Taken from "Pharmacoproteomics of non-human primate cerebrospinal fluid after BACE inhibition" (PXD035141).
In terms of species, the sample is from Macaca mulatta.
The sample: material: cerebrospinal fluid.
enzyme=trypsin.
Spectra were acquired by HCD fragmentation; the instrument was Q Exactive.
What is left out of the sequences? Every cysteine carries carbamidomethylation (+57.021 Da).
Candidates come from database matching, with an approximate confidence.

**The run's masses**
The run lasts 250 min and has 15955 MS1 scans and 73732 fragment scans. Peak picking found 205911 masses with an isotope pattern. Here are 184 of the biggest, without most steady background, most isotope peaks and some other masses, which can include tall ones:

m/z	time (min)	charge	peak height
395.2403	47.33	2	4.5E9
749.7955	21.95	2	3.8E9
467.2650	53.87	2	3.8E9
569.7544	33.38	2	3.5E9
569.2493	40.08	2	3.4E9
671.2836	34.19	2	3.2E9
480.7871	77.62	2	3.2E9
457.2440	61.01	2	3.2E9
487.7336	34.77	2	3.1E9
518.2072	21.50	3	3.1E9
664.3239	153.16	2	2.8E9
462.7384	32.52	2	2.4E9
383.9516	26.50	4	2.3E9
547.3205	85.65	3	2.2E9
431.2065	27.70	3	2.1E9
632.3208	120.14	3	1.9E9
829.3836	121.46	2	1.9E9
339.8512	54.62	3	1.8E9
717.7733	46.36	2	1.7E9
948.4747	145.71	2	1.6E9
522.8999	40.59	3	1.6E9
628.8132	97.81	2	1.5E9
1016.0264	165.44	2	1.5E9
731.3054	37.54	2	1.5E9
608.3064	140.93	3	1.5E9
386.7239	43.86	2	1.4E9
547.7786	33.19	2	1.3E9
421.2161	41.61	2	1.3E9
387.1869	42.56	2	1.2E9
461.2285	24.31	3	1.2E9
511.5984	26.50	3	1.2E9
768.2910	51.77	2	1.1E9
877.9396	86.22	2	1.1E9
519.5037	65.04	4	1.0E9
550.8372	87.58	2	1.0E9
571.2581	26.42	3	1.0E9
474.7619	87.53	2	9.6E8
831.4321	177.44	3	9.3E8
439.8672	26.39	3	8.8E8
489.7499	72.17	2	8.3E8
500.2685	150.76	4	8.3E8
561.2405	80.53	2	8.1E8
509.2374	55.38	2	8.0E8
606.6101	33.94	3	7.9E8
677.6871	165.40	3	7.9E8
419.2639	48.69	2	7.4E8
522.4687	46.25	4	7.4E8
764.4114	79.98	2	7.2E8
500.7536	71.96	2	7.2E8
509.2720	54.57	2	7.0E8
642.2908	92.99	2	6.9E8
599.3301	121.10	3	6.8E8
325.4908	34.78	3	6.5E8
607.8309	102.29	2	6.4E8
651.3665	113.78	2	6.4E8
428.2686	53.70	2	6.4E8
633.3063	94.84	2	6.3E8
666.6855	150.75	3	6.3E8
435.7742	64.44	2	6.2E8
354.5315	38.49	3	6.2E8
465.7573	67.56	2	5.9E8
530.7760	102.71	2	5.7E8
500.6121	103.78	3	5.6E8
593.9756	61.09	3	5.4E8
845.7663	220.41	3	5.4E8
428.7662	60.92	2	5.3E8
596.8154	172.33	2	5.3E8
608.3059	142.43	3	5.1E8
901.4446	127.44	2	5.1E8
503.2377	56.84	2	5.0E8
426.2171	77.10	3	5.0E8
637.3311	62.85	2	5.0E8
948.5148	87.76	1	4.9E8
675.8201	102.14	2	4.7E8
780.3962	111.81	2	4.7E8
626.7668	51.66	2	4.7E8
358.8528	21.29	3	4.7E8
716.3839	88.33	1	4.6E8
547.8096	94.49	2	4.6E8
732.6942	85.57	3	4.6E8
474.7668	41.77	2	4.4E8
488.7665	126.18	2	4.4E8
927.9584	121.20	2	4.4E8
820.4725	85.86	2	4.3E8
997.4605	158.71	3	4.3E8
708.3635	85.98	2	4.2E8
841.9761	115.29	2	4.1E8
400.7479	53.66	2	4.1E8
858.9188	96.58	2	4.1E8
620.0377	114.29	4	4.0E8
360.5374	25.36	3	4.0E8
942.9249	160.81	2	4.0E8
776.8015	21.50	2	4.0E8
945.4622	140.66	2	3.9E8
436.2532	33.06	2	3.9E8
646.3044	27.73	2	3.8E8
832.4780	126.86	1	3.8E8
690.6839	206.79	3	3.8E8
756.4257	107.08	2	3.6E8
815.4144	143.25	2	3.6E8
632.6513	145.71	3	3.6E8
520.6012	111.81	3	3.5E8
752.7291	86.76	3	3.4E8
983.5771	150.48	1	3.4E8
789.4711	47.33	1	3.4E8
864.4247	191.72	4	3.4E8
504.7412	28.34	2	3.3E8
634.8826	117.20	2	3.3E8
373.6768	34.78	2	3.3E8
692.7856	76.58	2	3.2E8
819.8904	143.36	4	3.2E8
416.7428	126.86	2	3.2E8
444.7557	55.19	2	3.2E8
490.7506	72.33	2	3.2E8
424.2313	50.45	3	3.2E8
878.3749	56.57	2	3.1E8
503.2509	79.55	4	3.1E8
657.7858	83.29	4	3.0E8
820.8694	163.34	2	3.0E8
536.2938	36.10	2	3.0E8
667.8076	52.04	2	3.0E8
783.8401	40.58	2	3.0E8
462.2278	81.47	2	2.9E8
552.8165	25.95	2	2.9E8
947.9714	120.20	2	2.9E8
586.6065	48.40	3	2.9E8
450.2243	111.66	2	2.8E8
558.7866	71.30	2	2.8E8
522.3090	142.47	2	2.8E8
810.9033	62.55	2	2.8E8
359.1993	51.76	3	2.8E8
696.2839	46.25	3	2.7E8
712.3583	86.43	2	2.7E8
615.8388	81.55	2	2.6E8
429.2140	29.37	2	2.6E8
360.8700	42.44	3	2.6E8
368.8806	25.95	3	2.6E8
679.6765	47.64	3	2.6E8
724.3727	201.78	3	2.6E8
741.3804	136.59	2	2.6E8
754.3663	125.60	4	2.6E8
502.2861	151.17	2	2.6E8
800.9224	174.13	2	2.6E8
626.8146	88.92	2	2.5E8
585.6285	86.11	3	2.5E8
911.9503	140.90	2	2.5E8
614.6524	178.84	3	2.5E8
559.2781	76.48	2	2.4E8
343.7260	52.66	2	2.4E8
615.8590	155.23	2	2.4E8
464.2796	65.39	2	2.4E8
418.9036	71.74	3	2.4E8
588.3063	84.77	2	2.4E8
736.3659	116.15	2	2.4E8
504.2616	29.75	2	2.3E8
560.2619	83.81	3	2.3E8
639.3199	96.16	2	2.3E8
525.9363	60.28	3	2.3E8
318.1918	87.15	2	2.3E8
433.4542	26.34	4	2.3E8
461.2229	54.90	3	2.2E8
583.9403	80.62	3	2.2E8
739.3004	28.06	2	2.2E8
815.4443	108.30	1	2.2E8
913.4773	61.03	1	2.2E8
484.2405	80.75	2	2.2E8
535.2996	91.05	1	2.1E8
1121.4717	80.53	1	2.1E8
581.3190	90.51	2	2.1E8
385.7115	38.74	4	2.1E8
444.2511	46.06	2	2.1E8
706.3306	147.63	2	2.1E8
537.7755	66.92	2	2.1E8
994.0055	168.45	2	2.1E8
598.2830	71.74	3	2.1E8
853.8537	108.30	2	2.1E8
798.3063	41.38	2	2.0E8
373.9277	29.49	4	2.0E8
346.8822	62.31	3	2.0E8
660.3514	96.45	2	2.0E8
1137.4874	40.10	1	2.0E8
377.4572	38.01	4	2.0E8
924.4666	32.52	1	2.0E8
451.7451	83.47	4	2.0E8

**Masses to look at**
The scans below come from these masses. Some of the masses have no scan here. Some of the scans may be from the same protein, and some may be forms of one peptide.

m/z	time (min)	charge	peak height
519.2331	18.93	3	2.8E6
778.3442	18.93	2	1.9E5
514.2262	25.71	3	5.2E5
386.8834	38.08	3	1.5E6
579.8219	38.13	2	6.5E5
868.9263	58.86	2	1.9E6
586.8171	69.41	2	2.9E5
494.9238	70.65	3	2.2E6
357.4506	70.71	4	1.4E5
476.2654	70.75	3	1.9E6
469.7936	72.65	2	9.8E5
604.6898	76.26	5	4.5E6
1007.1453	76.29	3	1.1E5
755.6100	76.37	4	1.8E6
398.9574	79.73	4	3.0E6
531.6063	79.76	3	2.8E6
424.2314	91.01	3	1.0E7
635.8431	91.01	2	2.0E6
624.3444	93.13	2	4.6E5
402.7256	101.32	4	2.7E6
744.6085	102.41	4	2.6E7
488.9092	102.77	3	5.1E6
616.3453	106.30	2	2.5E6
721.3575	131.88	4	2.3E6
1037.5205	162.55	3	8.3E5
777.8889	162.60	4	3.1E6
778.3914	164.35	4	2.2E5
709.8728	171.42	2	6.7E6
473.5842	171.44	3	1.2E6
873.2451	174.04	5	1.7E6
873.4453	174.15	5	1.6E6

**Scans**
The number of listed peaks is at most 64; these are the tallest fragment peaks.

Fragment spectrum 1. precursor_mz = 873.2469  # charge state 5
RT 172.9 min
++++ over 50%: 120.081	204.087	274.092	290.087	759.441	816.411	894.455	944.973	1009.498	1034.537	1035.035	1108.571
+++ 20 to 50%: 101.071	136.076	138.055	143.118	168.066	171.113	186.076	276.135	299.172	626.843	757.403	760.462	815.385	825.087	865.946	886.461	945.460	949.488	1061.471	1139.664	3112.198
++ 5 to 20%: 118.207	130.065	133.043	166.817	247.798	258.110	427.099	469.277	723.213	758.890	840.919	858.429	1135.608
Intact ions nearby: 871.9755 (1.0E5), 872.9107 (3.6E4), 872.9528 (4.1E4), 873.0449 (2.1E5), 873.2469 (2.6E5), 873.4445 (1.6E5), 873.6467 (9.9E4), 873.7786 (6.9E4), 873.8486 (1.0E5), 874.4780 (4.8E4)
Proposed peptide: GLQVALEEFHKHPPVQWAFQETGVDSAVDTHFPAGIFVR picked at isotope +2
Chance of being right: 85%
Alternatives: n/a
Protein: Retinoic acid receptor responder protein 2 (RARRES2, H9H322)
Explained peaks:
mz,ion
1035.04,b18++ isotope
120.08,immonium F
894.46,y17++
759.44,y7
816.41,y15++
1034.54,b18++
1009.50,y19++
944.97,y18++
143.12,a2
299.17,b3
626.84,b11++
101.07,immonium Q
276.14,internal-FQ
171.11,b2
865.95,y16++
858.43,b22+++
758.89,y14++
469.28,b5

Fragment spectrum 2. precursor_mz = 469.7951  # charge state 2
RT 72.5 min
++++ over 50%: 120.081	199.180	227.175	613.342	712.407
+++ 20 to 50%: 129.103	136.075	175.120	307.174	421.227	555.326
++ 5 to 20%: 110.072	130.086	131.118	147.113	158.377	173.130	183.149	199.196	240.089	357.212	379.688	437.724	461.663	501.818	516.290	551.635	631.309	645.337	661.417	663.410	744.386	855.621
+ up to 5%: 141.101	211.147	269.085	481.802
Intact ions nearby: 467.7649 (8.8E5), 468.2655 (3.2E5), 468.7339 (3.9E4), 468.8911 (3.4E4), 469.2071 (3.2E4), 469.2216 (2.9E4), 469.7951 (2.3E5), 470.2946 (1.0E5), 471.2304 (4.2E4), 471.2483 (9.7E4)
Proposed peptide: IIVPLNNR
Chance of being right: 60%
Alternatives: n/a
Protein: Joining chain of multimeric IgA and IgM (JCHAIN, A0A5F7ZI29), if the peptide is right
Explained peaks:
mz,ion
613.34,y5
199.18,a2
227.18,b2
712.41,y6
307.17,y5++
175.12,y1
516.29,y4

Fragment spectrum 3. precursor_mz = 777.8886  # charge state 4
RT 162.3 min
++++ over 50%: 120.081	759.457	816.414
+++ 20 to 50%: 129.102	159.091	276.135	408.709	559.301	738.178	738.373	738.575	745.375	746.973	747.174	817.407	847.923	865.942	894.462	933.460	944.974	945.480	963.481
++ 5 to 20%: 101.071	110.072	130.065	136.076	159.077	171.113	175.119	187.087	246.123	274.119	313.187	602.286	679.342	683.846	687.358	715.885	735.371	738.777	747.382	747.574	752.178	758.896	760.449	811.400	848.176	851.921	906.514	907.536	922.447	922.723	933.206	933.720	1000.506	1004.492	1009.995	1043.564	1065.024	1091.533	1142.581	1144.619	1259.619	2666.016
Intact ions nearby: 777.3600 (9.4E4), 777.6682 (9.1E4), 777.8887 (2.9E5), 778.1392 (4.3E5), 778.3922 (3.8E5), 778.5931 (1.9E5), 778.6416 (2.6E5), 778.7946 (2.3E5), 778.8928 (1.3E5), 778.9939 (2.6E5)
Proposed peptide: HPPVQWAFQETGVDSAVDTHFPAGIFVR
Chance of being right: 99%
Alternatives: n/a
Protein: Retinoic acid receptor responder protein 2 (RARRES2, H9H322)
Explained peaks:
mz,ion
816.41,b7
120.08,immonium F
759.46,y7
159.09,immonium W
894.46,y17++
945.48,b8-H2O
745.38,b6
963.48,b8
408.71,b7++
559.30,b5
944.97,y18++
276.14,internal-FQ
865.94,y16++
1091.53,b9
175.12,y1
171.11,internal-AV
110.07,immonium H
906.51,y8
758.90,y14++
1043.56,y9
1144.62,y10
1065.02,y20-NH3++
1000.51,y19-H2O++
602.29,b10-NH3++
159.08,internal-TG
101.07,immonium Q

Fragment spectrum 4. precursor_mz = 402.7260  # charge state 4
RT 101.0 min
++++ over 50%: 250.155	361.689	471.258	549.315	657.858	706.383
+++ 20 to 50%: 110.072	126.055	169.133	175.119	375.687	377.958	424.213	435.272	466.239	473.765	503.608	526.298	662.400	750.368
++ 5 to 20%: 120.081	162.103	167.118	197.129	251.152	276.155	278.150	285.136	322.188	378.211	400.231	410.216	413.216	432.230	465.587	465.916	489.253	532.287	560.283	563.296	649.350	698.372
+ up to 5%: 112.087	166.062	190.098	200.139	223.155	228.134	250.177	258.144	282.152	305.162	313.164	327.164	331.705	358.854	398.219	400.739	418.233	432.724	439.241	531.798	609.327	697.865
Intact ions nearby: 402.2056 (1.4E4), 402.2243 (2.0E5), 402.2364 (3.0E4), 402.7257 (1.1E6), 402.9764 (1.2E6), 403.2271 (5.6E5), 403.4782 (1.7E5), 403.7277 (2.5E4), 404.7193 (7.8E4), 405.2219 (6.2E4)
Proposed peptide: VPPPRDFHINLFR
Chance of being right: 99%
Alternatives: n/a
Protein: Complement C2 (EGK_14737, A0A8J8XKY4)
Explained peaks:
mz,ion
471.26,y11+++
706.38,y11++
549.32,y4
657.86,y10++
662.40,y5
503.61,y12+++
473.77,y7++
169.13,a2
175.12,y1
466.24,internal-PPRD
377.96,y12++++
110.07,immonium H
750.37,internal-PPRDFH
435.27,y3
251.15,internal-HI
400.23,y6++
120.08,immonium F
285.14,internal-FH
378.21,y12++++ isotope
197.13,b2
563.30,internal-PPPRD
322.19,y2
532.29,y4-NH3
649.35,y10-NH3++
112.09,immonium R-NH3
305.16,y2-NH3
398.22,precursor-H2O++++
697.87,y11-NH3++
609.33,y9++
223.16,internal-HI-CO
228.13,internal-IN
331.71,y5++
200.14,internal-IN-CO

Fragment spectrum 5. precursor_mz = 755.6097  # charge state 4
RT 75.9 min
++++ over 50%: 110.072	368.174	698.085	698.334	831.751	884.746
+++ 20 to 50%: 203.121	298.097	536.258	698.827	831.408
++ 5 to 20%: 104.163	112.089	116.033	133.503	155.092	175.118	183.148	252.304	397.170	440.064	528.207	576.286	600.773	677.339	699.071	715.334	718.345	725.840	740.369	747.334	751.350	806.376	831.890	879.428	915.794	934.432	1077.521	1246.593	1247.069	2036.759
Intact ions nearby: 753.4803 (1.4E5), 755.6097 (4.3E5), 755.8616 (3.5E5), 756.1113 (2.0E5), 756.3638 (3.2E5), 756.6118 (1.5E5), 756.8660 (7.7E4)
Proposed peptide: MVHCPIETQVLREPEEHQETQCIR
Chance of being right: 90%
Alternatives: n/a
Protein: Retinoic acid receptor responder protein 2 (RARRES2, H9H322)
Explained peaks:
mz,ion
110.07,immonium H
884.75,y21+++
368.17,b3
298.10,internal-HC
831.41,y20+++
536.26,y8++
203.12,a2
528.21,b4
806.38,y6
677.34,y5
1246.59,y20++
600.77,y9++
751.35,precursor-NH3++++
934.43,y7
576.29,y4
175.12,y1
718.35,y17+++

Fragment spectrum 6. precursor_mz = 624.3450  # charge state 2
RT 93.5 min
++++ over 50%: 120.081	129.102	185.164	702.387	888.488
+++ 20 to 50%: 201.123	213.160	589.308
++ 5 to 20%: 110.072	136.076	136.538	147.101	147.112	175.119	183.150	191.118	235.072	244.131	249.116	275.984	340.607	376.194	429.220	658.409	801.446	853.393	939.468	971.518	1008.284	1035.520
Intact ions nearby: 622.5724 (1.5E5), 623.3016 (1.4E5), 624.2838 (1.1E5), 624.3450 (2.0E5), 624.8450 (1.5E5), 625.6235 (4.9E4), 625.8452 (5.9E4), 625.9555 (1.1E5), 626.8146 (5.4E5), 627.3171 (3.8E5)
Proposed peptide: VLM[+15.9949]SVLNVNSR
Chance of being right: 99%
Alternatives: n/a
Protein: Complement C2 (EGK_14737, A0A8J8XKY4)
Explained peaks:
mz,ion
702.39,y6
888.49,y8
185.16,a2
589.31,y5
213.16,b2
801.45,y7
1035.52,y9
376.19,y3
175.12,y1
429.22,b4-H2O
235.07,internal-M[+15.9949]S

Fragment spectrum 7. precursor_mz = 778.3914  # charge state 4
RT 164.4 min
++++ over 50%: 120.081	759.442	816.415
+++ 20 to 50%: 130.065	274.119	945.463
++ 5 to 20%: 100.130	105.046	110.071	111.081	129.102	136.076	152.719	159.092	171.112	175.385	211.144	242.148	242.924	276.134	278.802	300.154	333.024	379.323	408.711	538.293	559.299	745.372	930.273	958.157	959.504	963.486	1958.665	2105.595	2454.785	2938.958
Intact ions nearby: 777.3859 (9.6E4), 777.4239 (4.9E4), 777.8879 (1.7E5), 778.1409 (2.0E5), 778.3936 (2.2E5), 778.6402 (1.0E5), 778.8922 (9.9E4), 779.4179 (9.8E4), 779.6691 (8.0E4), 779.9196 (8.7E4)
Proposed peptide: HPPVQWAFQETGVDSAVDTHFPAGIFVR picked at isotope +2
Chance of being right: 60%
Alternatives: n/a
Protein: Retinoic acid receptor responder protein 2 (RARRES2, H9H322), if the peptide is right
Explained peaks:
mz,ion
120.08,immonium F
816.42,b7
759.44,y7
945.46,b8-H2O
963.49,b8
159.09,immonium W
559.30,b5
110.07,immonium H
276.13,internal-FQ
171.11,internal-AV
408.71,b7++
242.15,internal-AGI
745.37,b6

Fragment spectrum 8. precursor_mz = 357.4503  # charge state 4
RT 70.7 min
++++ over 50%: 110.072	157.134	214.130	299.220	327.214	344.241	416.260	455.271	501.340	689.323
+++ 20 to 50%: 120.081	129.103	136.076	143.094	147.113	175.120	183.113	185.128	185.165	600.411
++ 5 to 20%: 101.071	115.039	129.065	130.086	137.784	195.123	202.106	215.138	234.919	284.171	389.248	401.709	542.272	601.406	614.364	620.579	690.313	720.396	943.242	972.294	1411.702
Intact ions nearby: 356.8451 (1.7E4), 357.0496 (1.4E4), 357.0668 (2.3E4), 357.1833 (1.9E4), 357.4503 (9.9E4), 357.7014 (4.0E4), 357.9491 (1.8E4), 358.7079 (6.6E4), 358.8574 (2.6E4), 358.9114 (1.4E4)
Proposed peptide: RGLQVALEEFHK
Chance of being right: 99%
Alternatives: n/a
Protein: Retinoic acid receptor responder protein 2 (RARRES2, H9H322)
Explained peaks:
mz,ion
455.27,b4
327.21,b3
110.07,immonium H
157.13,internal-AL-CO
299.22,a3
689.32,y5
214.13,b2
120.08,immonium F
129.10,y1-H2O
147.11,y1
185.13,internal-AL
101.07,immonium Q
284.17,y2
130.09,y1-NH3
542.27,y4-H2O
401.71,y6++

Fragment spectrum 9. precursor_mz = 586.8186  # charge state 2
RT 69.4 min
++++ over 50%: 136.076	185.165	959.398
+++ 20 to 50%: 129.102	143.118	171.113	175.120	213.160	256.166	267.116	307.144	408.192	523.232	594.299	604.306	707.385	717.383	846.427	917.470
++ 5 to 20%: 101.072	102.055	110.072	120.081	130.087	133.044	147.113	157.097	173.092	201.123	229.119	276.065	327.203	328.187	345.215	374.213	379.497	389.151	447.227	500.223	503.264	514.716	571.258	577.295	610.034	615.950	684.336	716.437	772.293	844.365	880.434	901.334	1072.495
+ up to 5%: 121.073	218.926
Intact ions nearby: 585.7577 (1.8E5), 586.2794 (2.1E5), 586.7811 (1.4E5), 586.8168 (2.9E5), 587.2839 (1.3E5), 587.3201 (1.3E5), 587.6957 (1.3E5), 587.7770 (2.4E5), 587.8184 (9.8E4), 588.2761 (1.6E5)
Proposed peptide: VGVAELTEAQR
Chance of being right: 99%
Alternatives: n/a
Protein: Retinoic acid receptor responder protein 2 (RARRES2, H9H322)
Explained peaks:
mz,ion
917.47,y8
129.10,a2
846.43,y7
604.31,y5
717.38,y6
175.12,y1
256.17,b3
503.26,y4
327.20,b4
157.10,b2
102.06,immonium E
374.21,y3
101.07,immonium Q

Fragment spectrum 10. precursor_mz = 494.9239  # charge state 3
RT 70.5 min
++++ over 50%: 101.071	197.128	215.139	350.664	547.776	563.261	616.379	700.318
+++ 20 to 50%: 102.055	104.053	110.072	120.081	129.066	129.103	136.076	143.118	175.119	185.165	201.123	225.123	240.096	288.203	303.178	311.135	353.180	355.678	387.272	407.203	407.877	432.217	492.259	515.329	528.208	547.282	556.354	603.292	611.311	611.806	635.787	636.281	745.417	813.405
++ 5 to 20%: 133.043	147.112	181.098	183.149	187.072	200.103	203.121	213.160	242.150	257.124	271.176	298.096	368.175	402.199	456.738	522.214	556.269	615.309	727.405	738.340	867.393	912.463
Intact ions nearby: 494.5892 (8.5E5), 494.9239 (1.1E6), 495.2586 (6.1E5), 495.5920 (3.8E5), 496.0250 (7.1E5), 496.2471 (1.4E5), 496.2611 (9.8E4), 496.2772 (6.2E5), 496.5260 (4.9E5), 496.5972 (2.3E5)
Relative to scan 5, this peptide measures about 1536.66 Da lighter. Recurring here: that scan's b3, b4 and y1.
Proposed peptide: MVHCPIETQVLR
Chance of being right: 99%
Alternatives: n/a
Protein: Retinoic acid receptor responder protein 2 (RARRES2, H9H322)
Explained peaks:
mz,ion
101.07,immonium Q
616.38,y5
110.07,immonium H
175.12,y1
745.42,y6
387.27,y3
528.21,b4
515.33,y4
288.20,y2
102.06,immonium E
104.05,immonium M
727.41,y6-H2O
203.12,a2
738.34,b6
133.04,immonium C(cam)
368.18,b3
271.18,y2-NH3
867.39,b7

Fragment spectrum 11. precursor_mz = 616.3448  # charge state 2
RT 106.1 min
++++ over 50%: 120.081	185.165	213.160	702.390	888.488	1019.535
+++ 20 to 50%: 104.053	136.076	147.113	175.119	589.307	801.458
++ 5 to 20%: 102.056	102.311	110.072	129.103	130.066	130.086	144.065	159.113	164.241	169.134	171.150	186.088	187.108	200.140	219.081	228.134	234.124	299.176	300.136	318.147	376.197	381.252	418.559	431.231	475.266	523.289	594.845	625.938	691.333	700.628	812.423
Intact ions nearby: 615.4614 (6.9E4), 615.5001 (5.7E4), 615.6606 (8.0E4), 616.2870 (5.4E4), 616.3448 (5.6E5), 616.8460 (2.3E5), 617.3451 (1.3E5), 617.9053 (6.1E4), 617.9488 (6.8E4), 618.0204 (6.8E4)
Relative to scan 6, this peptide measures about 16.00 Da lighter. Shared peaks include scan 6's b2, y1, y3, y5, y6, y7 and y8. Shifted by that mass: scan 6's y9 to 1019.54.
Proposed peptide: VLMSVLNVNSR
Chance of being right: 99%
Alternatives: n/a
Protein: Complement C2 (EGK_14737, A0A8J8XKY4)
Explained peaks:
mz,ion
213.16,b2
185.17,a2
702.39,y6
888.49,y8
1019.54,y9
589.31,y5
175.12,y1
801.46,y7
104.05,immonium M
200.14,internal-LN-CO
300.14,internal-MSV-H2O
228.13,internal-LN
187.11,internal-SV
376.20,y3
431.23,b4
219.08,internal-MS
159.11,internal-SV-CO
318.15,internal-MSV
475.27,y4

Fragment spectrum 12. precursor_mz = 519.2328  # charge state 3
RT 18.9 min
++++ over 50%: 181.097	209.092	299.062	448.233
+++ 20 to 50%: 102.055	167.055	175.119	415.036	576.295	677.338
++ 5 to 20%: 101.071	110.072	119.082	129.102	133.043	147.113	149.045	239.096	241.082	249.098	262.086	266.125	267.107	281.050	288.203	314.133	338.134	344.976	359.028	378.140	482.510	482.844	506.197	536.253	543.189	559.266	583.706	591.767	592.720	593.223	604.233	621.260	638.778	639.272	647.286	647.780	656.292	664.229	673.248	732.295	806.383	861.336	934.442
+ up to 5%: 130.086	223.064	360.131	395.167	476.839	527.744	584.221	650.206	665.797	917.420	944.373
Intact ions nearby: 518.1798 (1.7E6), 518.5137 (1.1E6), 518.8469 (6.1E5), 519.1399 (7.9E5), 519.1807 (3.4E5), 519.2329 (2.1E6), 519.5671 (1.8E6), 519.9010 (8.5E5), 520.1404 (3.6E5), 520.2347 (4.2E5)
Against scan 5, this peptide measures about 1463.73 Da lighter. Recurring here: that scan's y1, y4, y5, y6, y7 and y8++.
Proposed peptide: EPEEHQETQCIR
Chance of being right: 99%
Alternatives: n/a
Protein: Retinoic acid receptor responder protein 2 (RARRES2, H9H322)
Explained peaks:
mz,ion
209.09,b2-H2O
448.23,y3
576.30,y4
102.06,a1
677.34,y5
175.12,y1
110.07,immonium H
559.27,y4-NH3
732.30,b6-H2O
288.20,y2
101.07,immonium Q
861.34,b7-H2O
656.29,y10-H2O++
934.44,y7
338.13,b3-H2O
536.25,y8++
806.38,y6
591.77,y9-H2O++
249.10,internal-EH-H2O
267.11,internal-EH
604.23,b5-H2O
266.13,internal-HQ
133.04,immonium C(cam)
621.26,internal-PEEHQ
395.17,internal-EHQ
527.74,y8-NH3++
917.42,y7-NH3

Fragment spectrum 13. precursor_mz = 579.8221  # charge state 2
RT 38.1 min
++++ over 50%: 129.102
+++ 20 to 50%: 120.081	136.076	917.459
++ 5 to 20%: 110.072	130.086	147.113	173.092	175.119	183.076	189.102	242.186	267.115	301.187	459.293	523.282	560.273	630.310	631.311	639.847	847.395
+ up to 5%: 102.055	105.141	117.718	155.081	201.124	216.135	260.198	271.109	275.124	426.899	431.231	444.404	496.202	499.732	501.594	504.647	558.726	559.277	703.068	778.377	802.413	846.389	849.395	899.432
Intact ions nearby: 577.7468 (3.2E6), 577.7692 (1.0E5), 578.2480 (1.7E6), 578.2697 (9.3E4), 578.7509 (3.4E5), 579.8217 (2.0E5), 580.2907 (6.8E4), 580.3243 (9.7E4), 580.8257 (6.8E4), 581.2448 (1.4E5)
Proposed peptide: LKDDEVAQLK
Chance of being right: 85%
Alternatives: n/a
Explained peaks:
mz,ion
129.10,y1-H2O
917.46,y8
147.11,y1
523.28,y9++
242.19,b2
130.09,y1-NH3
459.29,y4
102.06,immonium E
260.20,y2

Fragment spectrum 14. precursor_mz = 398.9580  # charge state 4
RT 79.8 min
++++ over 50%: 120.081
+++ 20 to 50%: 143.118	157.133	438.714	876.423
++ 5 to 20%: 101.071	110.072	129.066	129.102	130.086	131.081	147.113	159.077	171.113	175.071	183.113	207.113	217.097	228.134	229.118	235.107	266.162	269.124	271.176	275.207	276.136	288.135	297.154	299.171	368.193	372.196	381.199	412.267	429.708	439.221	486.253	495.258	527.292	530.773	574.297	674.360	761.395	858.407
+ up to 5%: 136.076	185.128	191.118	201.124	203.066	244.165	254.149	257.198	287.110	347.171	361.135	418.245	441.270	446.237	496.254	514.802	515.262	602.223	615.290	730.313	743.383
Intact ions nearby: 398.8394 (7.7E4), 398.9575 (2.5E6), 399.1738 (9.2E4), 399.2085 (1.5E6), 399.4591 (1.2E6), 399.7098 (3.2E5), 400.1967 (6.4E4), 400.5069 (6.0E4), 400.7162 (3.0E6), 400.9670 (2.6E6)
Proposed peptide: AVGAFSAIDSFDHKK
Chance of being right: 99%
Alternatives: n/a
Protein: Parvalbumin (PVALB, A0A5F7ZV53)
Explained peaks:
mz,ion
120.08,immonium F
143.12,a2
876.42,y7
157.13,internal-AI-CO
438.71,y7++
228.13,b3
129.10,y1-H2O
412.27,y3
171.11,b2
429.71,y7-H2O++
101.07,internal-GA-CO
381.20,y6++
147.11,y1
495.26,y8++
110.07,immonium H
131.08,internal-SA-CO
761.40,y6
130.09,y1-NH3
574.30,y10++
207.11,internal-FS-CO
530.77,y9++
372.20,y6-H2O++
299.17,b4
229.12,internal-ID
266.16,internal-HK
175.07,internal-DS-CO
486.25,y8-H2O++
159.08,internal-SA
674.36,y5
527.29,y4
129.07,internal-GA
235.11,internal-FS
271.18,a4
275.21,y2
858.41,y7-H2O
217.10,internal-FS-H2O
276.14,internal-GAF
185.13,internal-AI
446.24,b5
201.12,internal-ID-CO
743.38,y6-H2O
418.25,a5
515.26,b6-H2O
203.07,internal-DS
257.20,y2-H2O

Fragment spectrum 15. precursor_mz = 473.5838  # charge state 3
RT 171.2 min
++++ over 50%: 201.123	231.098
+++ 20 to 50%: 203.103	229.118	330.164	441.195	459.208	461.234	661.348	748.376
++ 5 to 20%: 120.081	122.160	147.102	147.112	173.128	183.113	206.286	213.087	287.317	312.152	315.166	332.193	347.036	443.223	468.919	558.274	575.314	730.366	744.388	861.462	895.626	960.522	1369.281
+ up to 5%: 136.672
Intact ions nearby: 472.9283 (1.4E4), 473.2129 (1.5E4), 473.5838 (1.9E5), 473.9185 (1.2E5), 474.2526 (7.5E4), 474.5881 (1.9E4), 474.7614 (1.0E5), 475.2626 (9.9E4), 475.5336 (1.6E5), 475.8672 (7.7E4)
Proposed peptide: DITEVISSLENAK
Chance of being right: 99%
Alternatives: n/a
Protein: Complement C2 (EGK_14737, A0A8J8XKY4)
Explained peaks:
mz,ion
201.12,a2
231.10,internal-TE
748.38,y7
229.12,b2
461.23,y4
441.20,b4-H2O
459.21,b4
330.16,b3
661.35,y6
203.10,internal-TE-CO
558.27,b5
443.22,y4-H2O
861.46,y8
730.37,y7-H2O
315.17,y3-NH3
332.19,y3
213.09,internal-TE-H2O
960.52,y9
312.15,b3-H2O
147.11,y1

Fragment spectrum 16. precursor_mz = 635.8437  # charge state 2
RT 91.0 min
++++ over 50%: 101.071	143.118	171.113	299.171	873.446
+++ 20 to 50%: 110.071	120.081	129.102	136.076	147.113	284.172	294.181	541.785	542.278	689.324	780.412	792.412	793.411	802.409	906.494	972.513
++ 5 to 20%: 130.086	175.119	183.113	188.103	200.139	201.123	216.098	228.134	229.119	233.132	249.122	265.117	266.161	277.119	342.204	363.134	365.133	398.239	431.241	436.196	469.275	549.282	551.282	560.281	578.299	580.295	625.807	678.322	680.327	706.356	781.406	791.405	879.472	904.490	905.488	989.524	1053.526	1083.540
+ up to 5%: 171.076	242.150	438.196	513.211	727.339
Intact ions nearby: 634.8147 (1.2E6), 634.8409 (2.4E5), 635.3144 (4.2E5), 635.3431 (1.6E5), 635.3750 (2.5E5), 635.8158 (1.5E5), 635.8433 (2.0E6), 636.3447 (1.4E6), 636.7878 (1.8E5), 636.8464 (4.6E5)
Against scan 8, this peptide measures about 156.10 Da lighter. Shared peaks include that scan's y1, y2 and y5. Shifted by that mass: scan 8's b3 to 171.11 (b2 here), b4 to 299.17 (b3 here).
Proposed peptide: GLQVALEEFHK
Chance of being right: 99%
Alternatives: n/a
Protein: Retinoic acid receptor responder protein 2 (RARRES2, H9H322)
Explained peaks:
mz,ion
299.17,b3
873.45,y7
101.07,immonium Q
143.12,a2
171.11,b2
972.51,y8
802.41,y6
689.32,y5
147.11,y1
284.17,y2
541.79,y9-H2O++
120.08,immonium F
129.10,y1-H2O
110.07,immonium H
277.12,internal-EF
249.12,internal-EF-CO
431.24,y3
200.14,internal-QV-CO
398.24,b4
228.13,internal-QV
560.28,y4
266.16,y2-H2O
130.09,y1-NH3
469.28,b5
1083.54,y9-NH3
242.15,internal-LQ

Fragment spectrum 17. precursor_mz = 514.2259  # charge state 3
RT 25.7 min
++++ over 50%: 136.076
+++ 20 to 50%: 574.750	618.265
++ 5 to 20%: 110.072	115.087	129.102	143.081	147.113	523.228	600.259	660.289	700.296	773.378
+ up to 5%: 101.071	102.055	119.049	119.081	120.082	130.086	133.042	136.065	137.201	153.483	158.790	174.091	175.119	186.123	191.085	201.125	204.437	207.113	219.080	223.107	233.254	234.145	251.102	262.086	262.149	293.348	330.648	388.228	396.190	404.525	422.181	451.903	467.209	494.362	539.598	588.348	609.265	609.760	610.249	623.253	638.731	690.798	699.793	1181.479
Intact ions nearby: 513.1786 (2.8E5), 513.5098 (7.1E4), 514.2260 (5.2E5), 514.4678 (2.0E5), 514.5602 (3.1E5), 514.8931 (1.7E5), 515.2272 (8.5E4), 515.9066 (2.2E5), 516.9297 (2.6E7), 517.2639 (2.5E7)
Proposed peptide: AAYSTGGCLHTCSR
Chance of being right: 99%
Alternatives: n/a
Protein: Low-density lipoprotein receptor-related protein 11 (LRP11, F6WYJ6)
Explained peaks:
mz,ion
136.08,immonium Y
618.27,y11++
574.75,y10++
523.23,y4
660.29,y5
115.09,a2
143.08,b2
110.07,immonium H
773.38,y6
175.12,y1
223.11,internal-YS-CO
699.79,y12++
422.18,y3
251.10,internal-YS
609.76,y11-NH3++
133.04,immonium C(cam)
467.21,y7++
690.80,y12-H2O++
330.65,y5++
609.27,y11-H2O++
262.09,internal-TC
262.15,y2

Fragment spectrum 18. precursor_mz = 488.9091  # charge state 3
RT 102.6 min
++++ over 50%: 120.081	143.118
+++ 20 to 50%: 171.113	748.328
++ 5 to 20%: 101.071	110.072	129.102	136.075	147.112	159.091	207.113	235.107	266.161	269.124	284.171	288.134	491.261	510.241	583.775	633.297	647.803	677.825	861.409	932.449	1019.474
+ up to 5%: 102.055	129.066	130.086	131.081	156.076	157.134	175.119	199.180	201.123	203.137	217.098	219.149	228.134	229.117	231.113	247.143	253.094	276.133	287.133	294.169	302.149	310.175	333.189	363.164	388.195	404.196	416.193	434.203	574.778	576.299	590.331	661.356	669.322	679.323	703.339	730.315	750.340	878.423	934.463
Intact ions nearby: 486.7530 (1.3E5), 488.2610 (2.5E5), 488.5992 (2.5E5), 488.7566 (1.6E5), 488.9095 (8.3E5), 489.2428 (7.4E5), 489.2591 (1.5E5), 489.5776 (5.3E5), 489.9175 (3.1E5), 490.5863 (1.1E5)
Against scan 14, this peptide measures about 128.10 Da lighter. Recurring here: that scan's b2, b3 and y1. Shifted by that mass, divided by the ion's charge: scan 14's y3 to 284.17 (y2 here), y6 to 633.30 (y5 here), y7 to 748.33 (y6 here), y10++ to 510.24 (y9++ here).
Proposed peptide: AVGAFSAIDSFDHK
Chance of being right: 99%
Alternatives: n/a
Protein: Parvalbumin (PVALB, A0A5F7ZV53)
Explained peaks:
mz,ion
143.12,a2
120.08,immonium F
171.11,b2
748.33,y6
861.41,y7
284.17,y2
633.30,y5
1019.47,y9
932.45,y8
147.11,y1
266.16,y2-H2O
129.10,y1-H2O
235.11,internal-FS
101.07,internal-GA-CO
510.24,y9++
110.07,immonium H
207.11,internal-FS-CO
647.80,y12++
583.78,y10++
228.13,b3
276.13,internal-GAF
217.10,internal-FS-H2O
130.09,y1-NH3
730.32,y6-H2O
201.12,internal-ID-CO
129.07,internal-GA
363.16,internal-GAFS
574.78,y10-H2O++
253.09,internal-DH
229.12,internal-ID

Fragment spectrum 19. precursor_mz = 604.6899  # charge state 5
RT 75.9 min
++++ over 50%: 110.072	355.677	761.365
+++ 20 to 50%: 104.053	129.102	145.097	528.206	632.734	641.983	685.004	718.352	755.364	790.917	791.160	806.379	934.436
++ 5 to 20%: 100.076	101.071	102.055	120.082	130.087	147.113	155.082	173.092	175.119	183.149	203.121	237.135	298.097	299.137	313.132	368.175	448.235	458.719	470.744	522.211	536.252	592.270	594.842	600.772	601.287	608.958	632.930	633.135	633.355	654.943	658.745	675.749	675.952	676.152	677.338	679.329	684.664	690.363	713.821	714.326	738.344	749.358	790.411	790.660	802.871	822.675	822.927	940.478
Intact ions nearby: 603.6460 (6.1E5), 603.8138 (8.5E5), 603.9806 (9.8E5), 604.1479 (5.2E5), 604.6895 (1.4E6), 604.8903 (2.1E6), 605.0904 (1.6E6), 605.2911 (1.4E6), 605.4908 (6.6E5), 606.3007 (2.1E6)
Same neutral mass as scan 5, in a different charge state and at about the same time. Recurring here: scan 5's b4, y1, y5, y6, y7, y8++, y9++ and y17+++.
Proposed peptide: MVHCPIETQVLREPEEHQETQCIR
Chance of being right: 99%
Alternatives: n/a
Protein: Retinoic acid receptor responder protein 2 (RARRES2, H9H322)
Explained peaks:
mz,ion
761.37,y18+++
110.07,immonium H
718.35,y17+++
528.21,b4
641.98,y15+++
806.38,y6
934.44,y7
685.00,y16+++ isotope
104.05,immonium M
677.34,y5
101.07,immonium Q
102.06,immonium E
203.12,a2
368.18,b3
738.34,b6
684.66,y16+++
298.10,internal-HC
313.13,b5++
600.77,y9++
175.12,y1
536.25,y8++
714.33,y11++ isotope
608.96,y14+++
237.14,internal-VH
713.82,y11++
458.72,y7-H2O++
448.24,y3
601.29,precursor-NH3^5

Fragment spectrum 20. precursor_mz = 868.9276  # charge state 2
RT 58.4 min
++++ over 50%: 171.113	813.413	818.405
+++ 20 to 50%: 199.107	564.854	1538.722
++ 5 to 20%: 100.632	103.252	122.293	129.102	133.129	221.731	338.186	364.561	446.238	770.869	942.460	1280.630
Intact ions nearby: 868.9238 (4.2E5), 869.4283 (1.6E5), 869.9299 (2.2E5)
Proposed peptide: TPPGEELAEPQAAGGGQK
Chance of being right: 90%
Alternatives: n/a
Protein: C-type natriuretic peptide (NPPC, F7DQS3)
Explained peaks:
mz,ion
818.41,y17++
171.11,a2
813.41,y9
1538.72,y16
199.11,b2
942.46,y10
446.24,y5
129.10,y1-H2O

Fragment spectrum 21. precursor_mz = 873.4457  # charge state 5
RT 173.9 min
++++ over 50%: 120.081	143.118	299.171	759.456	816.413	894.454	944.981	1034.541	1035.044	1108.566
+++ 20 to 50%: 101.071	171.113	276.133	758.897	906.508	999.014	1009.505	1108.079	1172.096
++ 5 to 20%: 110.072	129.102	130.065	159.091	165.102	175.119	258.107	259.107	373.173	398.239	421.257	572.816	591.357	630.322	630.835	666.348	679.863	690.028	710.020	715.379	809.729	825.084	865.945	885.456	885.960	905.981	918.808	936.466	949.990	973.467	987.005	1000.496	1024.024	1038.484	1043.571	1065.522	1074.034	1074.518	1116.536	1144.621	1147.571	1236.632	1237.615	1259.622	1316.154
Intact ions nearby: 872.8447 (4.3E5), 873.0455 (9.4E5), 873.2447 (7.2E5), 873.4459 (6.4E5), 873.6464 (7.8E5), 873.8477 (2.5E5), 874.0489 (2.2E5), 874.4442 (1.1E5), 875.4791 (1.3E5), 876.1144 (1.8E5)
Proposed peptide: GLQVALEEFHKHPPVQWAFQETGVDSAVDTHFPAGIFVR picked at isotope +3
Chance of being right: 98%
Alternatives: n/a
Protein: Retinoic acid receptor responder protein 2 (RARRES2, H9H322)
Explained peaks:
mz,ion
120.08,immonium F
759.46,y7
1035.04,b18++ isotope
816.41,y15++
894.45,y17++
944.98,y18++
299.17,b3
1034.54,b18++
143.12,a2
101.07,immonium Q
1009.51,y19++
906.51,y8
1108.08,b19++
171.11,b2
758.90,y14++
276.13,internal-FQ
999.01,b17++
1172.10,b20++
715.38,y13++
905.98,b16++
679.86,y12++
175.12,y1
865.95,y16++
1043.57,y9
159.09,immonium W
572.82,y10++
1144.62,y10
421.26,y3
630.32,y11++
936.47,y18-NH3++
373.17,internal-TGVD
1236.63,b21++
885.96,y17-H2O++ isotope
258.11,internal-QE
110.07,immonium H
591.36,y5
398.24,b4
690.03,b18+++
666.35,b17+++
1000.50,y19-H2O++
885.46,y17-H2O++

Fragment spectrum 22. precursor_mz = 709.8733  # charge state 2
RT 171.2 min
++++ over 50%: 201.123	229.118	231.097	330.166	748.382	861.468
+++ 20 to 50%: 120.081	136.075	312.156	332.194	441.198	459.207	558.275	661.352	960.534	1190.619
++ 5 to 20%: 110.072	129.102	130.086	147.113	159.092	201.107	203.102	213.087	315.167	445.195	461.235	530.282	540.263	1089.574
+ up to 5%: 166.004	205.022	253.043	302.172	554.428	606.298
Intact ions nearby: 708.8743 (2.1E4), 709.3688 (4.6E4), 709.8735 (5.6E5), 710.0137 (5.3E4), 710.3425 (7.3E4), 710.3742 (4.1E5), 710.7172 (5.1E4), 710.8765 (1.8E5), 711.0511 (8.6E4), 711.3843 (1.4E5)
Same neutral mass as scan 15, in a different charge state and at about the same time. Shared peaks include that scan's b5, y1, y3, y4, y6, y7, y8 and y9.
Proposed peptide: DITEVISSLENAK
Chance of being right: 99%
Alternatives: n/a
Protein: Complement C2 (EGK_14737, A0A8J8XKY4)
Explained peaks:
mz,ion
201.12,a2
861.47,y8
748.38,y7
231.10,internal-TE
330.17,b3
229.12,b2
960.53,y9
441.20,b4-H2O
312.16,b3-H2O
459.21,b4
332.19,y3
661.35,y6
558.28,b5
1190.62,y11
1089.57,y10
213.09,internal-TE-H2O
461.24,y4
147.11,y1
203.10,internal-TE-CO
130.09,y1-NH3
530.28,a5
315.17,y3-NH3
540.26,b5-H2O
129.10,y1-H2O
302.17,a3

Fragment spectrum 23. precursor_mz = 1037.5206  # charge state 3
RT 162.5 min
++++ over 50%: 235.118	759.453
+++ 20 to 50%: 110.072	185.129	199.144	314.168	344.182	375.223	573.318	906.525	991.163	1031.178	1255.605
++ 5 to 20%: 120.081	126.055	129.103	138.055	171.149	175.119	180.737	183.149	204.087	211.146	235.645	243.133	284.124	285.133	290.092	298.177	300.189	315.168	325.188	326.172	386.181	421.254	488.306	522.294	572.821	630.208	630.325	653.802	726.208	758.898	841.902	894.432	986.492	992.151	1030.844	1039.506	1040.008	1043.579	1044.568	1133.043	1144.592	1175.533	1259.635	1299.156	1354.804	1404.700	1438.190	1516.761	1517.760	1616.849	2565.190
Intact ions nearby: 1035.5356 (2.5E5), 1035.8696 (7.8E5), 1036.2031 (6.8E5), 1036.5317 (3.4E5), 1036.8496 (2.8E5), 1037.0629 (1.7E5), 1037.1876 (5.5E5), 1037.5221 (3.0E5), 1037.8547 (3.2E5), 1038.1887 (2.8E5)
Proposed peptide: HPPVQWAFQETGVDSAVDTHFPAGIFVR picked at isotope +2
Chance of being right: 90%
Alternatives: n/a
Protein: Retinoic acid receptor responder protein 2 (RARRES2, H9H322)
Explained peaks:
mz,ion
759.45,y7
235.12,b2
906.53,y8
110.07,immonium H
991.16,y27+++
1031.18,precursor-NH3+++
573.32,y10++ isotope
1043.58,y9
175.12,y1
1259.64,y11
522.29,y9++
1517.76,y14 isotope
572.82,y10++
758.90,y14++
1030.84,precursor-H2O+++
386.18,internal-QWA
1516.76,y14
1175.53,b21++
630.33,y11++
325.19,internal-PVQ
285.13,internal-HF
120.08,immonium F
421.25,y3

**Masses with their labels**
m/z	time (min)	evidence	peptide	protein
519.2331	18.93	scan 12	EPEEHQETQCIR	RARRES2
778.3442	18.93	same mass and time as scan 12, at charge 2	EPEEHQETQCIR	RARRES2
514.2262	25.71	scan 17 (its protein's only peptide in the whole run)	AAYSTGGCLHTCSR	LRP11 (rests on one peptide)
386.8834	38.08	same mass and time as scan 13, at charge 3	LKDDEVAQLK	-
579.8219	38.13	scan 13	LKDDEVAQLK	-
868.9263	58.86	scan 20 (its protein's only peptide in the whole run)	TPPGEELAEPQAAGGGQK	NPPC (rests on one peptide)
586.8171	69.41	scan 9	VGVAELTEAQR	RARRES2
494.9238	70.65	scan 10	MVHCPIETQVLR	RARRES2
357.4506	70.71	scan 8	RGLQVALEEFHK	RARRES2
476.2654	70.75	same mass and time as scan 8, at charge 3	RGLQVALEEFHK	RARRES2
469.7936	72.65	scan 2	IIVPLNNR (uncertain)	JCHAIN, if the peptide is right
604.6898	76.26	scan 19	MVHCPIETQVLREPEEHQETQCIR	RARRES2
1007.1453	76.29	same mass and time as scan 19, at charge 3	MVHCPIETQVLREPEEHQETQCIR	RARRES2
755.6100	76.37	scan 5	MVHCPIETQVLREPEEHQETQCIR	RARRES2
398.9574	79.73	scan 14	AVGAFSAIDSFDHKK	PVALB
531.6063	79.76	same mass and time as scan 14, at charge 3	AVGAFSAIDSFDHKK	PVALB
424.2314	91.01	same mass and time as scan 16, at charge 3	GLQVALEEFHK	RARRES2
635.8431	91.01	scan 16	GLQVALEEFHK	RARRES2
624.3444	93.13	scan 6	VLM[+15.9949]SVLNVNSR	Complement C2 (A0A8J8XKY4)
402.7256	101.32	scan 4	VPPPRDFHINLFR	Complement C2 (A0A8J8XKY4)
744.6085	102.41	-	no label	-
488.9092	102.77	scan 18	AVGAFSAIDSFDHK	PVALB
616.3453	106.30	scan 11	VLMSVLNVNSR	Complement C2 (A0A8J8XKY4)
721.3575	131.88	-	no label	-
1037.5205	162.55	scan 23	HPPVQWAFQETGVDSAVDTHFPAGIFVR picked at isotope +2	RARRES2
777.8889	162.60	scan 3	HPPVQWAFQETGVDSAVDTHFPAGIFVR	RARRES2
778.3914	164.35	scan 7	HPPVQWAFQETGVDSAVDTHFPAGIFVR picked at isotope +2 (uncertain)	RARRES2, if the peptide is right
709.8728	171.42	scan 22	DITEVISSLENAK	Complement C2 (A0A8J8XKY4)
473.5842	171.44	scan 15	DITEVISSLENAK	Complement C2 (A0A8J8XKY4)
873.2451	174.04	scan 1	GLQVALEEFHKHPPVQWAFQETGVDSAVDTHFPAGIFVR picked at isotope +2	RARRES2
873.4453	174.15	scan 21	GLQVALEEFHKHPPVQWAFQETGVDSAVDTHFPAGIFVR picked at isotope +3	RARRES2

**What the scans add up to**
- Scans 1, 3, 5, 8, 9, 10, 12, 16, 19, 21 and 23: 8 peptides of Retinoic acid receptor responder protein 2 (RARRES2, H9H322). These scans cover residues 17-67 and 114-137 of its 163 residues. Scan 7 may belong here too.
- Scans 4, 6, 11, 15 and 22: 3 peptides of Complement C2 (EGK_14737, A0A8J8XKY4). These scans cover residues 304-327 and 722-734 of its 752 residues.
- Scans 14 and 18: 2 peptides of Parvalbumin (PVALB, A0A5F7ZV53). These scans cover residues 15-29 of its 178 residues.